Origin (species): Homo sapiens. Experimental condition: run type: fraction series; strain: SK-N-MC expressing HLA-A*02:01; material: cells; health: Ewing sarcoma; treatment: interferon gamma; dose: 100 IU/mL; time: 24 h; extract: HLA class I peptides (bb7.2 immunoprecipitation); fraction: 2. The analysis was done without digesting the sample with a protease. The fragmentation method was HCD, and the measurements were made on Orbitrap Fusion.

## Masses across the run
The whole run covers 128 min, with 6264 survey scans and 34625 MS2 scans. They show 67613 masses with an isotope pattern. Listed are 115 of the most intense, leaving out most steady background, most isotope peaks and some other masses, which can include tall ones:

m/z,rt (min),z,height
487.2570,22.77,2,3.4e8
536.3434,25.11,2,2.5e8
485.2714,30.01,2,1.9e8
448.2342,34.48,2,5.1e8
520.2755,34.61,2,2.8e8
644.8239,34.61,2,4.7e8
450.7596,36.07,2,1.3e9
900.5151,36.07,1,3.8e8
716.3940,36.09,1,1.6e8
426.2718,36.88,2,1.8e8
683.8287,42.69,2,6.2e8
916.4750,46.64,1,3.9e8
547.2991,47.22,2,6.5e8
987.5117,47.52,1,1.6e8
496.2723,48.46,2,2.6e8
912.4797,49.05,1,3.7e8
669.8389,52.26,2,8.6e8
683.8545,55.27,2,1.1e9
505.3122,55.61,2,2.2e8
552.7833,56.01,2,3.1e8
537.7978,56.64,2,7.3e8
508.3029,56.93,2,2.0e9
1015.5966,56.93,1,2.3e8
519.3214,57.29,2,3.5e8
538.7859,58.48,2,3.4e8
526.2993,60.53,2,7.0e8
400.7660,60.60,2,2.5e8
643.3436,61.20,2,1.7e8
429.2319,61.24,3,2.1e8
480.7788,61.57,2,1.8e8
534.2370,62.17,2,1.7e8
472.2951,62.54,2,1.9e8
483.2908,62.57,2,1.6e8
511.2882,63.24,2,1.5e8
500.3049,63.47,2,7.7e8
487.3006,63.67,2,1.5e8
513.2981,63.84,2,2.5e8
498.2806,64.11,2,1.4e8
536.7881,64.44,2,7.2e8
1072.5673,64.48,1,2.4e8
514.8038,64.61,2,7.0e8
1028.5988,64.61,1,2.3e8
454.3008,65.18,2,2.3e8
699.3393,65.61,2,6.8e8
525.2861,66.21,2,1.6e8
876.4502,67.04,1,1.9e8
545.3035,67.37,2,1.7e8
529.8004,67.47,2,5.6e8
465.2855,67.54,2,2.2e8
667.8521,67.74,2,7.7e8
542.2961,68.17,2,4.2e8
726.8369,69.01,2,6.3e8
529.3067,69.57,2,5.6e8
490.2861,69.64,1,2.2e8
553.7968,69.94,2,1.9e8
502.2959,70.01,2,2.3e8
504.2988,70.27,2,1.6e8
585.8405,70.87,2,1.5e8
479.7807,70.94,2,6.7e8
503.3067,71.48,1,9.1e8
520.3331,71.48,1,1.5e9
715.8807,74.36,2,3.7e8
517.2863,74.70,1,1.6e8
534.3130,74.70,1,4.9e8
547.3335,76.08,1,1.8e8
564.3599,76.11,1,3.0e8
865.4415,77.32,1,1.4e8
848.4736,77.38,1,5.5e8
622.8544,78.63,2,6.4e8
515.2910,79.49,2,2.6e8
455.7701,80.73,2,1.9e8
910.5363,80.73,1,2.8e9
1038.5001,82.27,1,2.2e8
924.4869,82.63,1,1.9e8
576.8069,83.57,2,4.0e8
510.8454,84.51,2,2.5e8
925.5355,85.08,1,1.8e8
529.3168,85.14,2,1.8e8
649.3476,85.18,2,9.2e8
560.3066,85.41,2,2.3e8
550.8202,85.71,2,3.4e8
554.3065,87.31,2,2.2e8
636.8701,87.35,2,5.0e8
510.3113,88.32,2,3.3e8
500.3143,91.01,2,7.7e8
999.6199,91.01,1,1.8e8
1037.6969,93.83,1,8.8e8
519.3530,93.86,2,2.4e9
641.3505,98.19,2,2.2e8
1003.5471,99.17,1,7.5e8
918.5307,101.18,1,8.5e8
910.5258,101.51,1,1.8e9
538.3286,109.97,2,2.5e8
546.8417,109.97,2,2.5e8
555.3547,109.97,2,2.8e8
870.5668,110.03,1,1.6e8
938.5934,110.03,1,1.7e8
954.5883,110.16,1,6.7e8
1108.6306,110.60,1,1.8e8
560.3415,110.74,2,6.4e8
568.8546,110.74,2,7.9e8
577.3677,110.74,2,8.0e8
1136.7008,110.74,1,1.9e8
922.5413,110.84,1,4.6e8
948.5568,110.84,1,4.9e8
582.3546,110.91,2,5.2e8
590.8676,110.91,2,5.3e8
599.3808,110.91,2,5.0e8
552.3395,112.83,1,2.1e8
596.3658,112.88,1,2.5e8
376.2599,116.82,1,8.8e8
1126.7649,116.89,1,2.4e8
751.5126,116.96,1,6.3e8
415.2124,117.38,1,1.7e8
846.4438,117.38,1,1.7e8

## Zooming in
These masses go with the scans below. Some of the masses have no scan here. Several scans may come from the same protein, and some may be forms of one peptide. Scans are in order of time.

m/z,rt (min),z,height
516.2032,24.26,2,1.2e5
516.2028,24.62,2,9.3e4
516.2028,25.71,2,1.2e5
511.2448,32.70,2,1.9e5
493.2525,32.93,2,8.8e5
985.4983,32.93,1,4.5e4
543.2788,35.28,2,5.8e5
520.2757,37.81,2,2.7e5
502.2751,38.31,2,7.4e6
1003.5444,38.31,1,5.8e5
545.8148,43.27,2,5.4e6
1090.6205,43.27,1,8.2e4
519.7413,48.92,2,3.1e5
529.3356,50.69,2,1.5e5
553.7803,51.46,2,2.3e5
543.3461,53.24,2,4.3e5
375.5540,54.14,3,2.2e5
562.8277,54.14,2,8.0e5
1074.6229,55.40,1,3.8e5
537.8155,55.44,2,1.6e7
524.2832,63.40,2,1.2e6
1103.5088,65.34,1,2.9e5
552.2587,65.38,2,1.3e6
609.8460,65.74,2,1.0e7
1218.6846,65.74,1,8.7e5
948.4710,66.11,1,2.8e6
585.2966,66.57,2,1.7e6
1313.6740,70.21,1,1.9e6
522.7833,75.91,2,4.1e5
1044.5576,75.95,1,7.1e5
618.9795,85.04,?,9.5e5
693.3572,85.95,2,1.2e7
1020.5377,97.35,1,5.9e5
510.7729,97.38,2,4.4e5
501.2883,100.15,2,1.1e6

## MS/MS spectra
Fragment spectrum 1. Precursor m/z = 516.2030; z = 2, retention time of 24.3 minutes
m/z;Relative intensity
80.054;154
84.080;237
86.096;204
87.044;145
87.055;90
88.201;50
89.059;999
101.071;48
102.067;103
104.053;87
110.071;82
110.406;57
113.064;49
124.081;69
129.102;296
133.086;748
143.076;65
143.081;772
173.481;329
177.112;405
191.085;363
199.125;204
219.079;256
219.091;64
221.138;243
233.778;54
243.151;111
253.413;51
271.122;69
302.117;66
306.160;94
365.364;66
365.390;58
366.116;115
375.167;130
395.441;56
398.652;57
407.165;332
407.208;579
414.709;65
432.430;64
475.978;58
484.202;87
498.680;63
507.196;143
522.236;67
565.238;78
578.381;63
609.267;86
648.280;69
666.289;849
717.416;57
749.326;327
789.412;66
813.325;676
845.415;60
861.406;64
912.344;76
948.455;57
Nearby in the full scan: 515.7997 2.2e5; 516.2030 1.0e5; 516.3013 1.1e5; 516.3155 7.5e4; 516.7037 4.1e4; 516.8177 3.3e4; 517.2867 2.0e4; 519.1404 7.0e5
Rank 1: SMM[+15.9949]GSDMRT (near certain)
From: Splicing factor, proline- and glutamine-rich (SFPQ, P23246)
Assignments: 104.053 immonium M | 191.085 a2 | 219.079 b2 | 302.117 b3-CH4SO | 366.116 b3 | 375.167 y7-CH4SO(2+) | 398.652 y7-NH3(2+) | 407.165 y7(2+) | 407.208 y3 | 484.202 precursor-CH4SO(2+) | 507.196 precursor-H2O(2+) | 522.236 y4 | 609.267 y5 | 648.280 y6-H2O | 666.289 y6 | 749.326 y7-CH4SO | 813.325 y7 | 912.344 b8

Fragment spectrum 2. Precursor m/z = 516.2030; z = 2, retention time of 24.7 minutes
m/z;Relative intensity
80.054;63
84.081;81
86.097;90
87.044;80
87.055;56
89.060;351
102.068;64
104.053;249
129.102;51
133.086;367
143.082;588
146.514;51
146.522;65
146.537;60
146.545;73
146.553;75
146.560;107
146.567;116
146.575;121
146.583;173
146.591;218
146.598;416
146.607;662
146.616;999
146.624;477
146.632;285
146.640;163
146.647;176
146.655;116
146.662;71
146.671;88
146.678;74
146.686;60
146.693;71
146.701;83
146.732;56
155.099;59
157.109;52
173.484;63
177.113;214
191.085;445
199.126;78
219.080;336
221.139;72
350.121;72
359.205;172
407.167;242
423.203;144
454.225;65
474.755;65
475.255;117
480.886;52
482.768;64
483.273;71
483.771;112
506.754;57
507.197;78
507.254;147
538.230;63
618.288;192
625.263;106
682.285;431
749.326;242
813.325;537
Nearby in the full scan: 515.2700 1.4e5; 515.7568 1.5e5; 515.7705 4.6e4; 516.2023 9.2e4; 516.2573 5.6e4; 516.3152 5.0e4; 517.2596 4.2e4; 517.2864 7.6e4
Same precursor as scan 1 and at about the same time. A modification may sit on another residue here, which would move the fragments between the two sites. Recurring here: that scan's b2, y7 and y7(2+).
Rank 1: SMMGSDM[+15.9949]RT (near certain)
From: Splicing factor, proline- and glutamine-rich (SFPQ, P23246)
Assignments: 104.053 immonium M | 191.085 a2 | 219.080 b2 | 350.121 b3 | 359.205 y3-CH4SO | 407.167 y7(2+) | 423.203 y3 | 507.197 precursor-H2O(2+) | 538.230 y4 | 618.288 y6-CH4SO | 625.263 y5 | 682.285 y6 | 749.326 y7-CH4SO | 813.325 y7

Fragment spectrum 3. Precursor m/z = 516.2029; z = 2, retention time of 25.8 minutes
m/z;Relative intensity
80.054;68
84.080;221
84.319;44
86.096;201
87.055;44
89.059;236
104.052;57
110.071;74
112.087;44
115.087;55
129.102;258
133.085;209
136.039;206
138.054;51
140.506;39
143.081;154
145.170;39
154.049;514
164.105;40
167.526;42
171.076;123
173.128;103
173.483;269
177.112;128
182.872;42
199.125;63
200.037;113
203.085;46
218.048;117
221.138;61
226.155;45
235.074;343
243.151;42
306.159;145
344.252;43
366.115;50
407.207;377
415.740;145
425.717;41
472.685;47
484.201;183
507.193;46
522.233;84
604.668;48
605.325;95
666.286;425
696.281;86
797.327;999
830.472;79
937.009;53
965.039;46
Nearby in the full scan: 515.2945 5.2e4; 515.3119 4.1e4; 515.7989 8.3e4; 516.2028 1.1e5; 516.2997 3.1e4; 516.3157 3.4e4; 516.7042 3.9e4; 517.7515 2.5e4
The same precursor as scan 1. A modification may sit on another residue here, which would move the fragments between the two sites. Shared peaks include that scan's b3, y3, y4 and y6.
Rank 1: SM[+15.9949]MGSDMRT (near certain)
From: Splicing factor, proline- and glutamine-rich (SFPQ, P23246)
Assignments: 104.052 immonium M | 112.087 immonium R-NH3 | 171.076 b2-CH4SO | 235.074 b2 | 366.115 b3 | 407.207 y3 | 472.685 y8(2+) | 484.201 precursor-CH4SO(2+) | 507.193 precursor-H2O(2+) | 522.233 y4 | 666.286 y6 | 797.327 y7

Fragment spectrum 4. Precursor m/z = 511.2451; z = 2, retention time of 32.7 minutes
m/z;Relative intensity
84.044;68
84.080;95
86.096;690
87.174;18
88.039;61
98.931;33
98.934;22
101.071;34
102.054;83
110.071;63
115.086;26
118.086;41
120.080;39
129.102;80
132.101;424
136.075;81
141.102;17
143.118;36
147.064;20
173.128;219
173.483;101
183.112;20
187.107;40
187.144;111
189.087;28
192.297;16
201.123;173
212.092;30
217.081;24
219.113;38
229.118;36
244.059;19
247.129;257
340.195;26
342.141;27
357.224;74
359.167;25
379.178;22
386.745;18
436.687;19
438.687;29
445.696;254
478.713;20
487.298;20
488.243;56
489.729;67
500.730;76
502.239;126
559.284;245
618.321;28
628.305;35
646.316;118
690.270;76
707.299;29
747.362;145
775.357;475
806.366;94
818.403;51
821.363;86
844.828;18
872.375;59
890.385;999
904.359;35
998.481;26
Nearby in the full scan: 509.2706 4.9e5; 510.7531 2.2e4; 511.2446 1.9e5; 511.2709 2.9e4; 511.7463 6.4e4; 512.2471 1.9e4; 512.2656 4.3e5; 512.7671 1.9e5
Rank 1: SIRSDSEDI (near certain)
From: Ribosomal L1 domain-containing protein 1 (RSL1D1, O76021)
Assignments: 84.044 immonium E-H2O | 86.096 immonium L/I | 88.039 immonium D | 102.054 immonium E | 132.101 y1 | 173.128 a2 | 183.112 b2-H2O | 189.087 int. SE-CO | 201.123 b2 | 217.081 int. SE | 229.118 y2-H2O | 247.129 y2 | 340.195 b3-NH3 | 357.224 b3 | 359.167 int. RSD | 379.178 b7-H2O(2+) | 436.687 b8-H2O(2+) | 445.696 b8(2+) | 502.239 precursor-H2O(2+) | 559.284 b5 | 618.321 a6 | 628.305 b6-H2O | 646.316 b6 | 747.362 a7 | 775.357 b7 | 821.363 y7 | 872.375 b8-H2O | 890.385 b8

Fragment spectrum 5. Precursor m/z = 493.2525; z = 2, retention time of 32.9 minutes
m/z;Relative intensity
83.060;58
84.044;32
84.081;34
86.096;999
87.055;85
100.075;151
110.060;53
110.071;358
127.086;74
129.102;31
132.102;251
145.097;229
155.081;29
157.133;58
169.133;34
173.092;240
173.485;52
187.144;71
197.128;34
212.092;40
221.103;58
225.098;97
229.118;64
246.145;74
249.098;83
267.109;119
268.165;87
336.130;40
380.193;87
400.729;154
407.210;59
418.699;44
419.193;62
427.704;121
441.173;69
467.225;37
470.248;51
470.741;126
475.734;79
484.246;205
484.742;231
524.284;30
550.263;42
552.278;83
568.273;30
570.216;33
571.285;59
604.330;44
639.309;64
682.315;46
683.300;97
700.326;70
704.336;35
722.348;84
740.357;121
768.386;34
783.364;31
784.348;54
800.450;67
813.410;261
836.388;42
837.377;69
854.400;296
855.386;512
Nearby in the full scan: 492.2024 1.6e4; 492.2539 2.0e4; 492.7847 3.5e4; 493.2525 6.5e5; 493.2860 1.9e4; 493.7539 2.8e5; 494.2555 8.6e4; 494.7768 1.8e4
Rank 1: ATLEHSTNL (near certain)
From: Biorientation of chromosomes in cell division protein 1-like 1 (BOD1L1, Q8NFC6)
Assignments: 84.044 immonium E-H2O | 86.096 immonium L/I | 87.055 immonium N | 110.071 immonium H | 132.102 y1 | 145.097 a2 | 155.081 b2-H2O | 173.092 b2 | 225.098 int. HS | 229.118 y2-NH3 | 246.145 y2 | 249.098 int. EH-H2O | 267.109 int. EH | 268.165 b3-H2O | 380.193 int. LEH | 407.210 y7(2+) | 418.699 b8-H2O(2+) | 419.193 b8-NH3(2+) | 427.704 b8(2+) | 467.225 int. LEHS | 484.246 precursor-H2O(2+) | 484.742 precursor-NH3(2+) | 524.284 a5 | 552.278 b5 | 571.285 y5 | 639.309 b6 | 682.315 y6-H2O | 683.300 y6-NH3 | 700.326 y6 | 722.348 b7-H2O | 740.357 b7 | 813.410 y7 | 836.388 b8-H2O | 837.377 b8-NH3 | 854.400 b8

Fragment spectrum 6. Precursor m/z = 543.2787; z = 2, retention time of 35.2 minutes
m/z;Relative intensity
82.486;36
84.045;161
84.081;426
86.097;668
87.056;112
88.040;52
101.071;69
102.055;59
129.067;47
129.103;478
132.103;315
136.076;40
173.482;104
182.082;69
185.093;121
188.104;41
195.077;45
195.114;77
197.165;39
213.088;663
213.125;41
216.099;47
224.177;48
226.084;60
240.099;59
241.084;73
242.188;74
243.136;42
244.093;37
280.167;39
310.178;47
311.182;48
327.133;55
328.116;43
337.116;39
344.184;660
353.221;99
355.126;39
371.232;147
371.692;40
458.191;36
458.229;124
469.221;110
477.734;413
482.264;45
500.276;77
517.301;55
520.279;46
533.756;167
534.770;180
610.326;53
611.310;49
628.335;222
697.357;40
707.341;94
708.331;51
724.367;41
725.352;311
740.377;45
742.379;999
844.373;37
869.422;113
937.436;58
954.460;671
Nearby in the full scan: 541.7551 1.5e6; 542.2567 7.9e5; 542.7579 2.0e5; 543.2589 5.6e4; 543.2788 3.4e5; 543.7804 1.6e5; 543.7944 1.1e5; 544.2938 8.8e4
Rank 1: KLEEQNPDI (near certain)
From: Tyrosine-protein kinase JAK1 (JAK1, P23458)
Assignments: 84.045 immonium E-H2O | 84.081 immonium K-NH3 | 86.097 immonium L/I | 87.056 immonium N | 88.040 immonium D | 101.071 immonium Q | 102.055 immonium E | 132.103 y1 | 185.093 int. PD-CO | 213.088 int. PD | 224.177 b2-H2O | 242.188 b2 | 243.136 int. LE | 327.133 int. NPD | 344.184 y3 | 353.221 b3-H2O | 371.232 b3 | 371.692 b6(2+) | 458.229 y4 | 469.221 b8-NH3(2+) | 477.734 b8(2+) | 482.264 b4-H2O | 500.276 b4 | 534.770 precursor-NH3(2+) | 610.326 b5-H2O | 611.310 b5-NH3 | 628.335 b5 | 724.367 b6-H2O | 725.352 b6-NH3 | 742.379 b6 | 844.373 y7 | 937.436 b8-NH3 | 954.460 b8

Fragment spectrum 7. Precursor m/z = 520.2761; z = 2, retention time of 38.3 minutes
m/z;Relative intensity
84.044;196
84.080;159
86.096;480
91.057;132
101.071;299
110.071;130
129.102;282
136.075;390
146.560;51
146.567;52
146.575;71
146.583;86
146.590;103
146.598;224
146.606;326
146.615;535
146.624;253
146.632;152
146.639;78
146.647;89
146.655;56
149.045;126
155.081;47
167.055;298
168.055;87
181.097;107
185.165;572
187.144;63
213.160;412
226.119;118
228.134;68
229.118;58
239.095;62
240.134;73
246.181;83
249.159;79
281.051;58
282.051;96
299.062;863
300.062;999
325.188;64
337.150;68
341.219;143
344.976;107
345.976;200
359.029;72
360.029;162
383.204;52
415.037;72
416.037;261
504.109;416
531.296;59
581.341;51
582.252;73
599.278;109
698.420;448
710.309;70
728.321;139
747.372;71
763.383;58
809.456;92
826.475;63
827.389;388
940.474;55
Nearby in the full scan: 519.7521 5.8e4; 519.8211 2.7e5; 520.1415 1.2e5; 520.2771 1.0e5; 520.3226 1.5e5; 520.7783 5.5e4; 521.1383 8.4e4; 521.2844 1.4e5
Rank 1: VLVESEHQV (near certain)
From: Tyrosine-protein kinase JAK1 (JAK1, P23458)
Assignments: 84.044 immonium E-H2O | 86.096 immonium L/I | 101.071 immonium Q | 110.071 immonium H | 185.165 a2 | 213.160 b2 | 228.134 y2-H2O | 229.118 y2-NH3 | 383.204 y3 | 582.252 y5-NH3 | 599.278 y5 | 710.309 y6-H2O | 728.321 y6 | 827.389 y7 | 940.474 y8

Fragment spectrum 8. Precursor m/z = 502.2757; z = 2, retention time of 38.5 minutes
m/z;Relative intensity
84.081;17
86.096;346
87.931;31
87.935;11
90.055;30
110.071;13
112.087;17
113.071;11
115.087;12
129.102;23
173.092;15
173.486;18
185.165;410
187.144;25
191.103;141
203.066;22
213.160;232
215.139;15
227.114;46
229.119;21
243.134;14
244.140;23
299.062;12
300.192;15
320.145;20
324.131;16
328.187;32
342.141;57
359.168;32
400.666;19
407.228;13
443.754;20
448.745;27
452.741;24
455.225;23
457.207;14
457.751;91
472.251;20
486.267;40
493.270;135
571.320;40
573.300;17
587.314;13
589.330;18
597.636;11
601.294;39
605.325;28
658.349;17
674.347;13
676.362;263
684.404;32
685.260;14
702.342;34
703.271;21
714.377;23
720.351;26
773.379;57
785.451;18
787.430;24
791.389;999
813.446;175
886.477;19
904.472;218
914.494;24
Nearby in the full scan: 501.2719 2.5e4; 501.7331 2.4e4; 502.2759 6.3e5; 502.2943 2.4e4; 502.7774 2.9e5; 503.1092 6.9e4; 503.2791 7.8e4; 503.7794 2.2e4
Rank 1: VLDSRIETA (near certain)
From: Biorientation of chromosomes in cell division protein 1-like 1 (BOD1L1, Q8NFC6)
Assignments: 86.096 immonium L/I | 90.055 y1 | 112.087 immonium R-NH3 | 173.092 y2-H2O | 185.165 a2 | 191.103 y2 | 203.066 int. DS | 213.160 b2 | 215.139 int. IE-CO | 229.119 int. LD | 243.134 int. IE | 244.140 int. SR | 300.192 a3 | 320.145 y3 | 328.187 b3 | 359.168 int. DSR | 407.228 b7(2+) | 448.745 b8-H2O(2+) | 452.741 y8(2+) | 457.751 b8(2+) | 472.251 int. LDSR | 486.267 int. SRIE | 493.270 precursor-H2O(2+) | 571.320 b5 | 589.330 y5 | 658.349 y6-H2O | 676.362 y6 | 684.404 b6 | 773.379 y7-H2O | 785.451 a7 | 791.389 y7 | 813.446 b7 | 904.472 y8 | 914.494 b8

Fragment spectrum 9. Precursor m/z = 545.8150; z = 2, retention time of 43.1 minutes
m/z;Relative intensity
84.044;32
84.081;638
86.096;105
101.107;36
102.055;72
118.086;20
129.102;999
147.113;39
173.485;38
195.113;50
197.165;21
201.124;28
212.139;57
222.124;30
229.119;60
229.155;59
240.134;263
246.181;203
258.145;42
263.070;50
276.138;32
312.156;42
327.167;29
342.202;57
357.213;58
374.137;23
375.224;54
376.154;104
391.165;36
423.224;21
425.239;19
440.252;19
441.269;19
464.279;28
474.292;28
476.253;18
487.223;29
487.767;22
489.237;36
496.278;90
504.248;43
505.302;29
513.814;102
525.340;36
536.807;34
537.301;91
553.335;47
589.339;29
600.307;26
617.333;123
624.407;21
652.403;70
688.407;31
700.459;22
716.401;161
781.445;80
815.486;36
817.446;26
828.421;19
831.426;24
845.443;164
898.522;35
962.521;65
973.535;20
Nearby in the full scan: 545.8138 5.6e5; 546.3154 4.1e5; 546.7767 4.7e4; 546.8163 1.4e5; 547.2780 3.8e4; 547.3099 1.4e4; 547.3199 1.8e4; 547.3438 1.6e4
Rank 1: KM[+15.9949]DLLVEKV (near certain)
From: Guanine nucleotide-binding protein subunit alpha-12 (GNA12, Q03113)
Assignments: 84.044 immonium E-H2O | 84.081 immonium K-NH3 | 86.096 immonium L/I | 101.107 a1 | 102.055 immonium E | 118.086 y1 | 212.139 b2-CH4SO | 229.155 y2-NH3 | 246.181 y2 | 276.138 b2 | 327.167 b3-CH4SO | 342.202 int. DLL | 357.213 y3-H2O | 374.137 b3-NH3 | 375.224 y3 | 376.154 int. M[+15.9949]DL | 391.165 b3 | 423.224 b7(2+) | 440.252 b4-CH4SO | 441.269 int. DLLV | 474.292 y4 | 476.253 a4 | 487.223 b4-NH3 | 489.237 int. M[+15.9949]DLL | 504.248 b4 | 513.814 precursor-CH4SO(2+) | 536.807 precursor-H2O(2+) | 537.301 precursor-NH3(2+) | 553.335 b5-CH4SO | 589.339 a5 | 600.307 b5-NH3 | 617.333 b5 | 652.403 b6-CH4SO | 688.407 a6 | 700.459 y6 | 716.401 b6 | 781.445 b7-CH4SO | 815.486 y7 | 817.446 a7 | 828.421 b7-NH3 | 845.443 b7 | 898.522 y8-CH4SO | 962.521 y8 | 973.535 b8

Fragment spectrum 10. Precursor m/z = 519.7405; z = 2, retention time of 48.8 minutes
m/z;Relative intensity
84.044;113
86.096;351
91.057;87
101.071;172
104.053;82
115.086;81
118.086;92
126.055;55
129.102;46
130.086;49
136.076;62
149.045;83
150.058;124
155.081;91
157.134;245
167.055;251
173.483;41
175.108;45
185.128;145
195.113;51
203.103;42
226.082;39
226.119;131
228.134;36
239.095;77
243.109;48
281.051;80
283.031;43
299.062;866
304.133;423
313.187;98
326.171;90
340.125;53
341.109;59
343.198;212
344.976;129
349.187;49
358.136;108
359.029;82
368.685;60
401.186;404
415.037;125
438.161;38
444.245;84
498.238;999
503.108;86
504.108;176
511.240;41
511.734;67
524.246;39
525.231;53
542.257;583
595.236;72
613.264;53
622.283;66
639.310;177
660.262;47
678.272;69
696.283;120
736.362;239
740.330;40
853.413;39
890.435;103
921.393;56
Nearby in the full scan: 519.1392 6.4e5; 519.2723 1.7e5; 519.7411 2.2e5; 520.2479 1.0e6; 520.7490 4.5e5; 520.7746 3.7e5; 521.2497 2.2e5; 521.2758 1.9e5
Rank 1: TTNDYTPQV (very likely)
From: Biorientation of chromosomes in cell division protein 1-like 1 (BOD1L1, Q8NFC6)
Assignments: 84.044 immonium Q-NH3 | 101.071 immonium Q | 118.086 y1 | 136.076 immonium Y | 175.108 a2 | 203.103 b2 | 228.134 y2-H2O | 326.171 y3-NH3 | 343.198 y3 | 444.245 y4 | 595.236 b5 | 678.272 b6-H2O | 696.283 b6 | 921.393 b8

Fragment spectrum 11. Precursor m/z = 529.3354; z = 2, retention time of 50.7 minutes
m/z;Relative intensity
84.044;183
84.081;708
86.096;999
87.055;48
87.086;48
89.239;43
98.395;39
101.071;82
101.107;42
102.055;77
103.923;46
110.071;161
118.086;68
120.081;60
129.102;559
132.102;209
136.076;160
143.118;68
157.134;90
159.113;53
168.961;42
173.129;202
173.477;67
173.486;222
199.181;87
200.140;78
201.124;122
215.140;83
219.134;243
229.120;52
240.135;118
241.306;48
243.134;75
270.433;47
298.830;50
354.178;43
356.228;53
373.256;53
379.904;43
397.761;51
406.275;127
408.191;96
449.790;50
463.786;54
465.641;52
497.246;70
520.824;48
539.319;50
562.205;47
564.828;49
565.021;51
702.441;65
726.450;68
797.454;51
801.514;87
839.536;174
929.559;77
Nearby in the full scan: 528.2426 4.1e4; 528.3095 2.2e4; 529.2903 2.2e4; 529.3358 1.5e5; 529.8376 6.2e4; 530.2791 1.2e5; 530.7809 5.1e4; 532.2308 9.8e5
Rank 1: KQVKELISL (very likely)
From: Ankyrin repeat domain-containing protein 12 (ANKRD12, Q6UB98)
Assignments: 84.044 immonium E-H2O | 84.081 immonium K-NH3 | 86.096 immonium L/I | 101.071 immonium Q | 101.107 a1 | 102.055 immonium E | 132.102 y1 | 201.124 y2-H2O | 219.134 y2 | 240.135 b2-NH3 | 356.228 b3 | 463.786 b8(2+) | 520.824 precursor-NH3(2+) | 702.441 y6 | 726.450 b6 | 801.514 y7 | 839.536 b7 | 929.559 y8

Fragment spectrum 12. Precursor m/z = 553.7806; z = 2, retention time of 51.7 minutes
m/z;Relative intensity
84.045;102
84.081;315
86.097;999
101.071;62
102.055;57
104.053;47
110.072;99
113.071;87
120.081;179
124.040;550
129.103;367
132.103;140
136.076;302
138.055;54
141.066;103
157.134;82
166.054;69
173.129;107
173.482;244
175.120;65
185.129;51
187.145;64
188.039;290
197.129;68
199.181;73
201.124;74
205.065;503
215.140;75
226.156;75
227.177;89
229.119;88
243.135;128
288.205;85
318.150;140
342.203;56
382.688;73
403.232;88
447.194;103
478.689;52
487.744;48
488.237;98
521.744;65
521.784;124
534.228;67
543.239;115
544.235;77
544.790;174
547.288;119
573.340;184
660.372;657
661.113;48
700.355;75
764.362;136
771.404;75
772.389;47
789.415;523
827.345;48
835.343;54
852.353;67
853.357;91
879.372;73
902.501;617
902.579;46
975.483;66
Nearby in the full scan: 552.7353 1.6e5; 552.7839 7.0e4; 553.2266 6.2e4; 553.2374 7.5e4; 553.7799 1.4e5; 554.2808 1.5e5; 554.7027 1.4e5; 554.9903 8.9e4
Rank 1: GM[+15.9949]LESGIDRI (near certain)
From: Biorientation of chromosomes in cell division protein 1-like 1 (BOD1L1, Q8NFC6)
Assignments: 84.045 immonium E-H2O | 86.097 immonium L/I | 102.055 immonium E | 104.053 immonium M | 132.103 y1 | 141.066 b2-CH4SO | 201.124 int. ID-CO | 205.065 b2 | 215.140 int. LE-CO | 229.119 int. ID | 243.135 int. LE | 288.205 y2 | 318.150 b3 | 403.232 y3 | 447.194 b4 | 488.237 b9(2+) | 521.784 precursor-CH4SO(2+) | 534.228 b5 | 573.340 y5 | 660.372 y6 | 771.404 y7-H2O | 772.389 y7-NH3 | 789.415 y7 | 902.501 y8

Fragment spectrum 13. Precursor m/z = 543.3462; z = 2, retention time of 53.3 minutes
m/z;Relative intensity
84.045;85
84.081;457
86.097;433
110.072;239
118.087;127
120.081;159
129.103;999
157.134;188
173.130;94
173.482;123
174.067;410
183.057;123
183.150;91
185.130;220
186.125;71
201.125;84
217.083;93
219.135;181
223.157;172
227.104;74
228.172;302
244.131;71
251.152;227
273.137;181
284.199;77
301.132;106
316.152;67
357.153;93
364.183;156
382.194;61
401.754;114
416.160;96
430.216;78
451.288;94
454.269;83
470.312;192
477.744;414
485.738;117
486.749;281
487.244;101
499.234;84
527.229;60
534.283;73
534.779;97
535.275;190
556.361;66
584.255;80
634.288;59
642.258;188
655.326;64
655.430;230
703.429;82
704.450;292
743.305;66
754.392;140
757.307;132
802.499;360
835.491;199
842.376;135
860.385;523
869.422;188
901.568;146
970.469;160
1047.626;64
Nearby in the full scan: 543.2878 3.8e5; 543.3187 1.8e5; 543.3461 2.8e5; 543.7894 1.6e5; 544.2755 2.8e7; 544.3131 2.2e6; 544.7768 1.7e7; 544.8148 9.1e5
Rank 1: ALVFGKPVRV (near certain)
From: Matrin-3 (MATR3, P43243)
Assignments: 84.081 immonium K-NH3 | 86.097 immonium L/I | 118.087 y1 | 120.081 immonium F | 157.134 a2 | 185.130 b2 | 284.199 b3 | 401.754 y7(2+) | 451.288 y8(2+) | 470.312 y4 | 655.430 y6 | 802.499 y7 | 901.568 y8

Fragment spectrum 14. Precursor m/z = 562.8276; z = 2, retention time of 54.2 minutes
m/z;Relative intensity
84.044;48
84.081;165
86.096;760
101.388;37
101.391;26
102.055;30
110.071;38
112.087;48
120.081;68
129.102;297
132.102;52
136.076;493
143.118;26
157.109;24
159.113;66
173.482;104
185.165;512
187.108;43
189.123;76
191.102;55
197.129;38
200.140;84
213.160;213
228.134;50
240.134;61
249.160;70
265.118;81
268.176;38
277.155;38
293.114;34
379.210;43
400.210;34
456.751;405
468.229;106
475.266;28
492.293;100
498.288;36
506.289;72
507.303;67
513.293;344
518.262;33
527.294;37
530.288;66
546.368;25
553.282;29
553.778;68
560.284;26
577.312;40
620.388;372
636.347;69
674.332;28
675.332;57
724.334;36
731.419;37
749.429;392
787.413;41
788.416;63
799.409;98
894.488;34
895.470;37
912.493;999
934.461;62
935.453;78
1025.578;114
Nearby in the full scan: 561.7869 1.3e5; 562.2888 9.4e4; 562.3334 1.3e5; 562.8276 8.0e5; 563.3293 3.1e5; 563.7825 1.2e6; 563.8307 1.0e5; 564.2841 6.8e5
Rank 1: VLYEKRFGL (near certain)
From: 1,25-dihydroxyvitamin D(3) 24-hydroxylase, mitochondrial (CYP24A1, Q07973)
Assignments: 84.044 immonium E-H2O | 84.081 immonium K-NH3 | 86.096 immonium L/I | 102.055 immonium E | 112.087 immonium R-NH3 | 120.081 immonium F | 132.102 y1 | 136.076 immonium Y | 185.165 a2 | 189.123 y2 | 213.160 b2 | 249.160 int. LY-CO | 265.118 int. YE-CO | 277.155 int. LY | 293.114 int. YE | 456.751 y7(2+) | 475.266 y4-NH3 | 492.293 y4 | 513.293 y8(2+) | 577.312 int. YEKR | 620.388 y5 | 731.419 y6-H2O | 749.429 y6 | 894.488 y7-H2O | 895.470 y7-NH3 | 912.493 y7 | 1025.578 y8

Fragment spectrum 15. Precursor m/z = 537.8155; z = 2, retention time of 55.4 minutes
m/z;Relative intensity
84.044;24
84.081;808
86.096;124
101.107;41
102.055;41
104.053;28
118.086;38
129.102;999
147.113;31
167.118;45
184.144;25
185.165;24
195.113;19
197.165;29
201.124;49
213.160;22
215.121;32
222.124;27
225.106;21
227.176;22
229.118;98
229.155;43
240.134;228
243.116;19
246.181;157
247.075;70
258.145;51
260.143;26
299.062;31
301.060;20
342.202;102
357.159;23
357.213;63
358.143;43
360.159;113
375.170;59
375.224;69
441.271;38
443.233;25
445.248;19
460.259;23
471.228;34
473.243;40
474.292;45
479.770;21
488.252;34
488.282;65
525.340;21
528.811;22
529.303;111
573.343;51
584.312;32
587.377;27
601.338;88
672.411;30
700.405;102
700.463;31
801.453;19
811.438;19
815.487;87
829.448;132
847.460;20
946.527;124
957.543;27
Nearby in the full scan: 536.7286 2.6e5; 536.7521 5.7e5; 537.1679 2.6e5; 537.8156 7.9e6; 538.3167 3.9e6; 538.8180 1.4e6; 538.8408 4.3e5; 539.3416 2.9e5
Relative to scan 9, the neutral mass is about 16.00 Da lighter. Recurring here: scan 9's y1, y2, y3, y4, y6 and y7. Moved by the same mass: that scan's b2 to 260.143, b3 to 375.170, b4 to 488.252, b5 to 601.338, b6 to 700.405.
Rank 1: KMDLLVEKV (near certain)
From: Guanine nucleotide-binding protein subunit alpha-12 (GNA12, Q03113)
Assignments: 84.044 immonium E-H2O | 84.081 immonium K-NH3 | 86.096 immonium L/I | 101.107 a1 | 102.055 immonium E | 104.053 immonium M | 118.086 y1 | 229.155 y2-NH3 | 243.116 b2-NH3 | 246.181 y2 | 260.143 b2 | 342.202 int. DLL | 357.159 b3-H2O | 357.213 y3-H2O | 358.143 b3-NH3 | 360.159 int. MDL | 375.170 b3 | 375.224 y3 | 441.271 int. DLLV | 460.259 a4 | 471.228 b4-NH3 | 473.243 int. MDLL | 474.292 y4 | 488.252 b4 | 528.811 precursor-H2O(2+) | 529.303 precursor-NH3(2+) | 573.343 a5 | 584.312 b5-NH3 | 587.377 y5 | 601.338 b5 | 672.411 a6 | 700.405 b6 | 700.463 y6 | 801.453 a7 | 811.438 b7-H2O | 815.487 y7 | 829.448 b7 | 946.527 y8 | 957.543 b8

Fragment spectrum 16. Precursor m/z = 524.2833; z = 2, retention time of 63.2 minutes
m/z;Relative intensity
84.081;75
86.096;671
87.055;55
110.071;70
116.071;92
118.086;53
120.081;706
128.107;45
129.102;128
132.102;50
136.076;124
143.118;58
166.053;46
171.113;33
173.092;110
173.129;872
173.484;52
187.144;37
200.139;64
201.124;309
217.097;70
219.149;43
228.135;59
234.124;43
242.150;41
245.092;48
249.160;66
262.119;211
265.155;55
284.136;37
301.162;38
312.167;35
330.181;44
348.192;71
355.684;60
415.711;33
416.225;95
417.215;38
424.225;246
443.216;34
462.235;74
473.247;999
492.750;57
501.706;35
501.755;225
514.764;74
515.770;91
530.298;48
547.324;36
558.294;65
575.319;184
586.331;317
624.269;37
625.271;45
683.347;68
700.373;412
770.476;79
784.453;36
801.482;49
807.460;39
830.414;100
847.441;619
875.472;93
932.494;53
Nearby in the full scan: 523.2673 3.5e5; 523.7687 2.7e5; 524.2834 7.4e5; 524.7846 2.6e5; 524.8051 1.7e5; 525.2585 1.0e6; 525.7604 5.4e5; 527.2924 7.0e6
Rank 1: SIFNIGSRGP (near certain)
From: Matrin-3 (MATR3, P43243)
Assignments: 86.096 immonium L/I | 87.055 immonium N | 116.071 y1 | 120.081 immonium F | 143.118 int. IG-CO | 171.113 int. IG | 173.092 y2 | 173.129 a2 | 200.139 int. NI-CO | 201.124 b2 | 228.135 int. NI | 234.124 int. FN-CO | 262.119 int. FN | 301.162 int. GSR | 312.167 y3-NH3 | 330.181 b3-H2O | 348.192 b3 | 415.711 y8-NH3(2+) | 416.225 y4 | 424.225 y8(2+) | 462.235 b4 | 473.247 y5 | 515.770 precursor-NH3(2+) | 547.324 a5 | 558.294 b5-NH3 | 575.319 b5 | 586.331 y6 | 683.347 y7-NH3 | 700.373 y7 | 830.414 y8-NH3 | 847.441 y8 | 875.472 b8 | 932.494 b9

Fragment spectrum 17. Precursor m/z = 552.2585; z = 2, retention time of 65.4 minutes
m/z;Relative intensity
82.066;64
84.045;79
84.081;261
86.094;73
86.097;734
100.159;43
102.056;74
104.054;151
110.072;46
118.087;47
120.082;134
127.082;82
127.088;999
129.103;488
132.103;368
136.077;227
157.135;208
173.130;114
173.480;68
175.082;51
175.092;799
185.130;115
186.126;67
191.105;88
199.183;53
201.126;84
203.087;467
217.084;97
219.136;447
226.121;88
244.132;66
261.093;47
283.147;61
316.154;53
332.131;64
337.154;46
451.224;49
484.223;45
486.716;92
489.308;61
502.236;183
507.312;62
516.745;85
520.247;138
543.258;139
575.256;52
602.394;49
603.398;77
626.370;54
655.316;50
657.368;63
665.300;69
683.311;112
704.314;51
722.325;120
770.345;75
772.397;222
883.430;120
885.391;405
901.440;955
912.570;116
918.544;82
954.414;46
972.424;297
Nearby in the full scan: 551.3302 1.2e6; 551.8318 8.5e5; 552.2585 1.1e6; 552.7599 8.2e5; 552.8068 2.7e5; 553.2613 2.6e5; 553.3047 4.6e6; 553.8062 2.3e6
Rank 1: AMEDKFYSL (near certain)
From: E3 ubiquitin-protein ligase DZIP3 (DZIP3, Q86Y13)
Assignments: 84.045 immonium E-H2O | 84.081 immonium K-NH3 | 86.097 immonium L/I | 102.056 immonium E | 104.054 immonium M | 120.082 immonium F | 132.103 y1 | 136.077 immonium Y | 175.092 a2 | 201.126 y2-H2O | 203.087 b2 | 219.136 y2 | 244.132 int. DK | 261.093 int. ME | 332.131 b3 | 451.224 y7(2+) | 486.716 b8(2+) | 516.745 y8(2+) | 520.247 int. EDKF | 543.258 precursor-H2O(2+) | 575.256 b5 | 657.368 y5 | 704.314 b6-H2O | 722.325 b6 | 772.397 y6 | 883.430 y7-H2O | 885.391 b7 | 901.440 y7 | 954.414 b8-H2O | 972.424 b8

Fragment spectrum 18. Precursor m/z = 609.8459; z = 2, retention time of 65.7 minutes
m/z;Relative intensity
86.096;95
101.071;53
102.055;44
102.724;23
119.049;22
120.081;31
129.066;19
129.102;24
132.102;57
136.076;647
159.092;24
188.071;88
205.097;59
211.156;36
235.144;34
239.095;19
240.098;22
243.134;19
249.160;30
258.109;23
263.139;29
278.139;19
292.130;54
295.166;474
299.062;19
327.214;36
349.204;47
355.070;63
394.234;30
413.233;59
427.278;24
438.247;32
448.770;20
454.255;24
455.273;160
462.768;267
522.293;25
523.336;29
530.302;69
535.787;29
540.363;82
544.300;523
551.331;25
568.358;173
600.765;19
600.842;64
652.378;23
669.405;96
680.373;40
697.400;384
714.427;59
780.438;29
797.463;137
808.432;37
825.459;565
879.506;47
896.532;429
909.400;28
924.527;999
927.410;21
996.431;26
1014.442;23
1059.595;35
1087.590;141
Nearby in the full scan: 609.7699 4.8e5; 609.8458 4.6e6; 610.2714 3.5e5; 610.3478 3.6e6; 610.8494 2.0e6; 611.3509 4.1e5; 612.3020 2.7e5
Rank 1: RVAQLEQVYI (near certain)
From: Small nuclear ribonucleoprotein Sm D3 (SNRPD3, P62318)
Assignments: 86.096 immonium L/I | 101.071 immonium Q | 102.055 immonium E | 132.102 y1 | 136.076 immonium Y | 235.144 int. VY-CO | 240.098 int. EQ-H2O | 243.134 int. LE | 258.109 int. EQ | 263.139 int. VY | 295.166 y2 | 327.214 b3 | 349.204 b6(2+) | 394.234 y3 | 413.233 b7(2+) | 427.278 a4 | 438.247 b4-NH3 | 454.255 b8-NH3(2+) | 455.273 b4 | 462.768 b8(2+) | 522.293 y4 | 535.787 b9-NH3(2+) | 540.363 a5 | 544.300 b9(2+) | 551.331 b5-NH3 | 568.358 b5 | 600.842 precursor-H2O(2+) | 669.405 a6 | 680.373 b6-NH3 | 697.400 b6 | 797.463 a7 | 808.432 b7-NH3 | 825.459 b7 | 896.532 a8 | 924.527 b8 | 1059.595 a9 | 1087.590 b9

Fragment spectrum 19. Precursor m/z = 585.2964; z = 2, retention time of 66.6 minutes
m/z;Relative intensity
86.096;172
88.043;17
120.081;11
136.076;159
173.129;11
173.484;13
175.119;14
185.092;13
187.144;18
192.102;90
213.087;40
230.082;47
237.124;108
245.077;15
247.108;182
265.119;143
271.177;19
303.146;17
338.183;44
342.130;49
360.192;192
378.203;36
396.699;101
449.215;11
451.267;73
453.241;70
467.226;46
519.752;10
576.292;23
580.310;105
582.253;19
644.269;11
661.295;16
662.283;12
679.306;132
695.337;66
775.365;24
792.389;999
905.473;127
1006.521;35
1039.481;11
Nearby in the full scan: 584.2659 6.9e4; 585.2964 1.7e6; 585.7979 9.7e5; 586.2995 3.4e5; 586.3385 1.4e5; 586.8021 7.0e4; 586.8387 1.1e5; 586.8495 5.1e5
Rank 1: YTIPDEYRI (near certain)
From: Matrin-3 (MATR3, P43243)
Assignments: 86.096 immonium L/I | 136.076 immonium Y | 185.092 int. PD-CO | 213.087 int. PD | 237.124 a2 | 245.077 int. DE | 247.108 b2-H2O | 265.119 b2 | 271.177 y2-NH3 | 342.130 int. PDE | 360.192 b3-H2O | 378.203 b3 | 396.699 y6(2+) | 449.215 int. EYR | 451.267 y3 | 453.241 y7(2+) | 519.752 b8(2+) | 576.292 precursor-H2O(2+) | 580.310 y4 | 661.295 int. PDEYR | 695.337 y5 | 775.365 y6-NH3 | 792.389 y6 | 905.473 y7 | 1006.521 y8

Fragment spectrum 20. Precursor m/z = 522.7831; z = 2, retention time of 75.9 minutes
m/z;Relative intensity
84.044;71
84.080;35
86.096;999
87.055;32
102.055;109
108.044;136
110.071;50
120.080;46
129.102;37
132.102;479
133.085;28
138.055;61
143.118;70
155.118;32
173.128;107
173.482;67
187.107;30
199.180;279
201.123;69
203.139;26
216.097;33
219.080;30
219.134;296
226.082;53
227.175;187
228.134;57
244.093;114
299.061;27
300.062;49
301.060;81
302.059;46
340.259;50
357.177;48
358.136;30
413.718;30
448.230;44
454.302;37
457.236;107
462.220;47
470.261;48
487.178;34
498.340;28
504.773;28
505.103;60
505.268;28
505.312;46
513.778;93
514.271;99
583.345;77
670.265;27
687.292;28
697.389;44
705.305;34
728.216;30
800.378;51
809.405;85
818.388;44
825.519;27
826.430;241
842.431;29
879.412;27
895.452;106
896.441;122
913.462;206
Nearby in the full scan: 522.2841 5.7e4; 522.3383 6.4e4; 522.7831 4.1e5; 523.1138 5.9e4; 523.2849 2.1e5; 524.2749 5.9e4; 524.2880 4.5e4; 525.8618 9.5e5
Rank 1: LLLNENESL (near certain)
From: Ribosomal L1 domain-containing protein 1 (RSL1D1, O76021)
Assignments: 84.044 immonium E-H2O | 86.096 immonium L/I | 87.055 immonium N | 102.055 immonium E | 132.102 y1 | 199.180 a2 | 201.123 y2-H2O | 216.097 int. NE-CO | 219.134 y2 | 226.082 int. NE-H2O | 227.175 b2 | 228.134 int. LN | 244.093 int. NE | 340.259 b3 | 357.177 int. LNE | 358.136 int. NEN | 454.302 b4 | 462.220 y4 | 470.261 int. LLNE | 487.178 int. NENE | 513.778 precursor-H2O(2+) | 514.271 precursor-NH3(2+) | 583.345 b5 | 687.292 y6-H2O | 697.389 b6 | 705.305 y6 | 800.378 y7-H2O | 809.405 b7-NH3 | 818.388 y7 | 826.430 b7 | 895.452 b8-H2O | 896.441 b8-NH3 | 913.462 b8

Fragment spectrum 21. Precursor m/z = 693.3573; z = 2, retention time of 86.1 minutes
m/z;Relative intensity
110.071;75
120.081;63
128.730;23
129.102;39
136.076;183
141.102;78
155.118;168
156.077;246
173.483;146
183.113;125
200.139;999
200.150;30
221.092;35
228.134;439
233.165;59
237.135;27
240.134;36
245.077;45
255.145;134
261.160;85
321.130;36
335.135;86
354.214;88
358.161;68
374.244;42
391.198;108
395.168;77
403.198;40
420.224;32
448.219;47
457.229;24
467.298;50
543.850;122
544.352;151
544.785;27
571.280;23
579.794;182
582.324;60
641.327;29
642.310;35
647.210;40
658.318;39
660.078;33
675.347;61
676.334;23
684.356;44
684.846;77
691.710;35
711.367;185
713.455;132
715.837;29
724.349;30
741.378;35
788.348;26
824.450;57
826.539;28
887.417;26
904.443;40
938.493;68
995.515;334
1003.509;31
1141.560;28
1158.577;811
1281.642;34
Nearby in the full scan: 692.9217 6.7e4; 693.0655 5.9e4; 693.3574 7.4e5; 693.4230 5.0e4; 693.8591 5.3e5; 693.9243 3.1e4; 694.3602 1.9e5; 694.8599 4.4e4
Rank 1: NIYGNIEDLVVH (near certain)
From: Alkyldihydroxyacetonephosphate synthase, peroxisomal (AGPS, O00116)
Assignments: 110.071 immonium H | 136.076 immonium Y | 156.077 y1 | 200.139 a2 | 221.092 int. YG | 228.134 b2 | 237.135 y2-H2O | 245.077 int. ED | 255.145 y2 | 335.135 int. YGN | 354.214 y3 | 358.161 int. IED | 391.198 b3 | 420.224 a4 | 448.219 b4 | 457.229 int. EDLV | 467.298 y4 | 571.280 y10-NH3(2+) | 579.794 y10(2+) | 582.324 y5 | 658.318 b6-NH3 | 675.347 b6 | 684.356 precursor-H2O(2+) | 684.846 precursor-NH3(2+) | 711.367 y6 | 824.450 y7 | 938.493 y8 | 995.515 y9 | 1141.560 y10-NH3 | 1158.577 y10

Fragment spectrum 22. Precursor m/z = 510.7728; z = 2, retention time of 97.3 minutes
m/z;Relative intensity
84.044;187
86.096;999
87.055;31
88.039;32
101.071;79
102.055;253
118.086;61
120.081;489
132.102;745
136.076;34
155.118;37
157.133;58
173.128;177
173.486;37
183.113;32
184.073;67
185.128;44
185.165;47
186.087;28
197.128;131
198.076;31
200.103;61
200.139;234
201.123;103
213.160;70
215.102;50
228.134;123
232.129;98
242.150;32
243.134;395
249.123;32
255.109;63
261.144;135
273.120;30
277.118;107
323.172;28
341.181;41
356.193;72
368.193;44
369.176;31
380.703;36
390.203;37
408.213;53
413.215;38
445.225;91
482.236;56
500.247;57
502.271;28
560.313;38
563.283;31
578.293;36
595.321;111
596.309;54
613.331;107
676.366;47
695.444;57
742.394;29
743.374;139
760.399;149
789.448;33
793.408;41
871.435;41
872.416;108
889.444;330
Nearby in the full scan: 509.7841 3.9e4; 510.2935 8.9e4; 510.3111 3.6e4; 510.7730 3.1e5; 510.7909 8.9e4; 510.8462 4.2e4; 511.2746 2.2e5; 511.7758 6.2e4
Rank 1: NIQGSLFEL (near certain)
From: Neuritin (NRN1, Q9NPD7)
Assignments: 84.044 immonium E-H2O | 86.096 immonium L/I | 87.055 a1 | 101.071 immonium Q | 102.055 immonium E | 120.081 immonium F | 132.102 y1 | 173.128 int. SL-CO | 183.113 int. SL-H2O | 186.087 int. QG | 200.139 a2 | 201.123 int. SL | 228.134 b2 | 242.150 int. IQ | 243.134 y2-H2O | 249.123 int. FE-CO | 255.109 int. QGS-H2O | 261.144 y2 | 273.120 int. QGS | 277.118 int. FE | 356.193 b3 | 390.203 y3-H2O | 408.213 y3 | 413.215 b4 | 482.236 b5-H2O | 500.247 b5 | 595.321 b6-H2O | 596.309 b6-NH3 | 613.331 b6 | 742.394 b7-H2O | 743.374 b7-NH3 | 760.399 b7 | 793.408 y7 | 871.435 b8-H2O | 872.416 b8-NH3 | 889.444 b8

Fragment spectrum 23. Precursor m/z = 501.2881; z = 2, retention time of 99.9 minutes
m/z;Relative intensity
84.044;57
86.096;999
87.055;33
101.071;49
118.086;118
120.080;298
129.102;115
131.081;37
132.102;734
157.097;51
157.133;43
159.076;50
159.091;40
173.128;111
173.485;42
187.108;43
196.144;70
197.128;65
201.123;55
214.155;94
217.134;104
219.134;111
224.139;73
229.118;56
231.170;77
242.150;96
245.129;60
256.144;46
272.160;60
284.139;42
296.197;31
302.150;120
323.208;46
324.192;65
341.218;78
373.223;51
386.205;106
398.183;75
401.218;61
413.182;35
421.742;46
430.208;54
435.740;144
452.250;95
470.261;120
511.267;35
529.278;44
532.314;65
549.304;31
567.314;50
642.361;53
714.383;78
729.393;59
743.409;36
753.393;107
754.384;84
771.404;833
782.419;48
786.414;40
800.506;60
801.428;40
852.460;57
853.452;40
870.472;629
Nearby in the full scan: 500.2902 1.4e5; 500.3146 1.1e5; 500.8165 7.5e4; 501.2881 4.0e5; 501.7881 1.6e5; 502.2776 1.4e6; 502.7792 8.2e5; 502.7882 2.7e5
Rank 1: QLVEPFGVI (near certain)
From: Matrin-3 (MATR3, P43243)
Assignments: 84.044 immonium E-H2O | 86.096 immonium L/I | 101.071 a1 | 120.080 immonium F | 129.102 int. GV-CO | 132.102 y1 | 157.097 int. GV | 201.123 int. VE-CO | 214.155 a2 | 217.134 int. PF-CO | 224.139 b2-H2O | 229.118 int. VE | 231.170 y2 | 242.150 b2 | 245.129 int. PF | 302.150 int. PFG | 323.208 b3-H2O | 324.192 b3-NH3 | 341.218 b3 | 401.218 int. PFGV | 452.250 b4-H2O | 470.261 b4 | 532.314 y5 | 549.304 b5-H2O | 567.314 b5 | 714.383 b6 | 743.409 a7 | 753.393 b7-H2O | 754.384 b7-NH3 | 771.404 b7 | 852.460 b8-H2O | 853.452 b8-NH3 | 870.472 b8

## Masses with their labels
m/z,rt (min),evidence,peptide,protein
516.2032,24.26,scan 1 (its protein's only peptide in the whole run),SMM[+15.9949]GSDMRT,SFPQ (rests on one peptide)
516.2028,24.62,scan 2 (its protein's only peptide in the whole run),SMMGSDM[+15.9949]RT,SFPQ (rests on one peptide)
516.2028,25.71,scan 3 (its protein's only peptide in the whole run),SM[+15.9949]MGSDMRT,SFPQ (rests on one peptide)
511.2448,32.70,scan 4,SIRSDSEDI,RSL1D1
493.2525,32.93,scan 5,ATLEHSTNL,BOD1L1
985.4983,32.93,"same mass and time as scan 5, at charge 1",ATLEHSTNL,BOD1L1
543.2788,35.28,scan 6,KLEEQNPDI,JAK1
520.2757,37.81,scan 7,VLVESEHQV,JAK1
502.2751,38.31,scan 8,VLDSRIETA,BOD1L1
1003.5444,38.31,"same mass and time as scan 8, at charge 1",VLDSRIETA,BOD1L1
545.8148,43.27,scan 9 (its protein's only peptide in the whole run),KM[+15.9949]DLLVEKV,GNA12 (rests on one peptide)
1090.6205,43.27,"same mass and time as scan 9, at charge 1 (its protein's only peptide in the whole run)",KM[+15.9949]DLLVEKV,GNA12 (rests on one peptide)
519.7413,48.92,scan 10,TTNDYTPQV,BOD1L1
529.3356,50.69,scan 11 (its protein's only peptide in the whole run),KQVKELISL,ANKRD12 (rests on one peptide)
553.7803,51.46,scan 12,GM[+15.9949]LESGIDRI,BOD1L1
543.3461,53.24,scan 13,ALVFGKPVRV,MATR3
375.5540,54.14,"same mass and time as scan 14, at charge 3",VLYEKRFGL,CYP24A1
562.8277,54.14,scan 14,VLYEKRFGL,CYP24A1
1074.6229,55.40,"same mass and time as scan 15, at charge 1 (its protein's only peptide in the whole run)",KMDLLVEKV,GNA12 (rests on one peptide)
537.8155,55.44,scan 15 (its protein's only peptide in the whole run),KMDLLVEKV,GNA12 (rests on one peptide)
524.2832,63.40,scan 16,SIFNIGSRGP,MATR3
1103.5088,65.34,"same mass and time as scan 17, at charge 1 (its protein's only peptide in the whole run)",AMEDKFYSL,DZIP3 (rests on one peptide)
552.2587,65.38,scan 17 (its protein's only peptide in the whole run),AMEDKFYSL,DZIP3 (rests on one peptide)
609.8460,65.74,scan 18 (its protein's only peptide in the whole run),RVAQLEQVYI,SNRPD3 (rests on one peptide)
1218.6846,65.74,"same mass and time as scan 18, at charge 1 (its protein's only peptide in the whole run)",RVAQLEQVYI,SNRPD3 (rests on one peptide)
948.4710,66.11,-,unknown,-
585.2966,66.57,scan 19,YTIPDEYRI,MATR3
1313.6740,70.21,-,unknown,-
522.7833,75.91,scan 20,LLLNENESL,RSL1D1
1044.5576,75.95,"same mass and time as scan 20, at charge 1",LLLNENESL,RSL1D1
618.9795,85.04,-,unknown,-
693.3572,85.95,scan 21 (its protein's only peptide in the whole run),NIYGNIEDLVVH,AGPS (rests on one peptide)
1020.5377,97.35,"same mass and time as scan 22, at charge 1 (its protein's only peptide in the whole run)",NIQGSLFEL,NRN1 (rests on one peptide)
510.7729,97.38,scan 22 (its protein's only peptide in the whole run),NIQGSLFEL,NRN1 (rests on one peptide)
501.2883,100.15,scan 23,QLVEPFGVI,MATR3

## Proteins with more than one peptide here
- Scans 4 and 20: 2 peptides of Ribosomal L1 domain-containing protein 1 (RSL1D1, O76021). These scans cover residues 56-64 and 87-95 of its 490 residues.
- Scans 5, 8, 10 and 12: 4 peptides of Biorientation of chromosomes in cell division protein 1-like 1 (BOD1L1, Q8NFC6). These scans cover residues 125-134, 1270-1278, 2077-2085 and 2790-2798 of its 3051 residues.
- Scans 6 and 7: 2 peptides of Tyrosine-protein kinase JAK1 (JAK1, P23458). These scans cover residues 847-855 and 1009-1017 of its 1154 residues.
- Scans 13, 16, 19 and 23: 4 peptides of Matrin-3 (MATR3, P43243). These scans cover residues 85-94, 417-425, 459-468 and 773-781 of its 847 residues.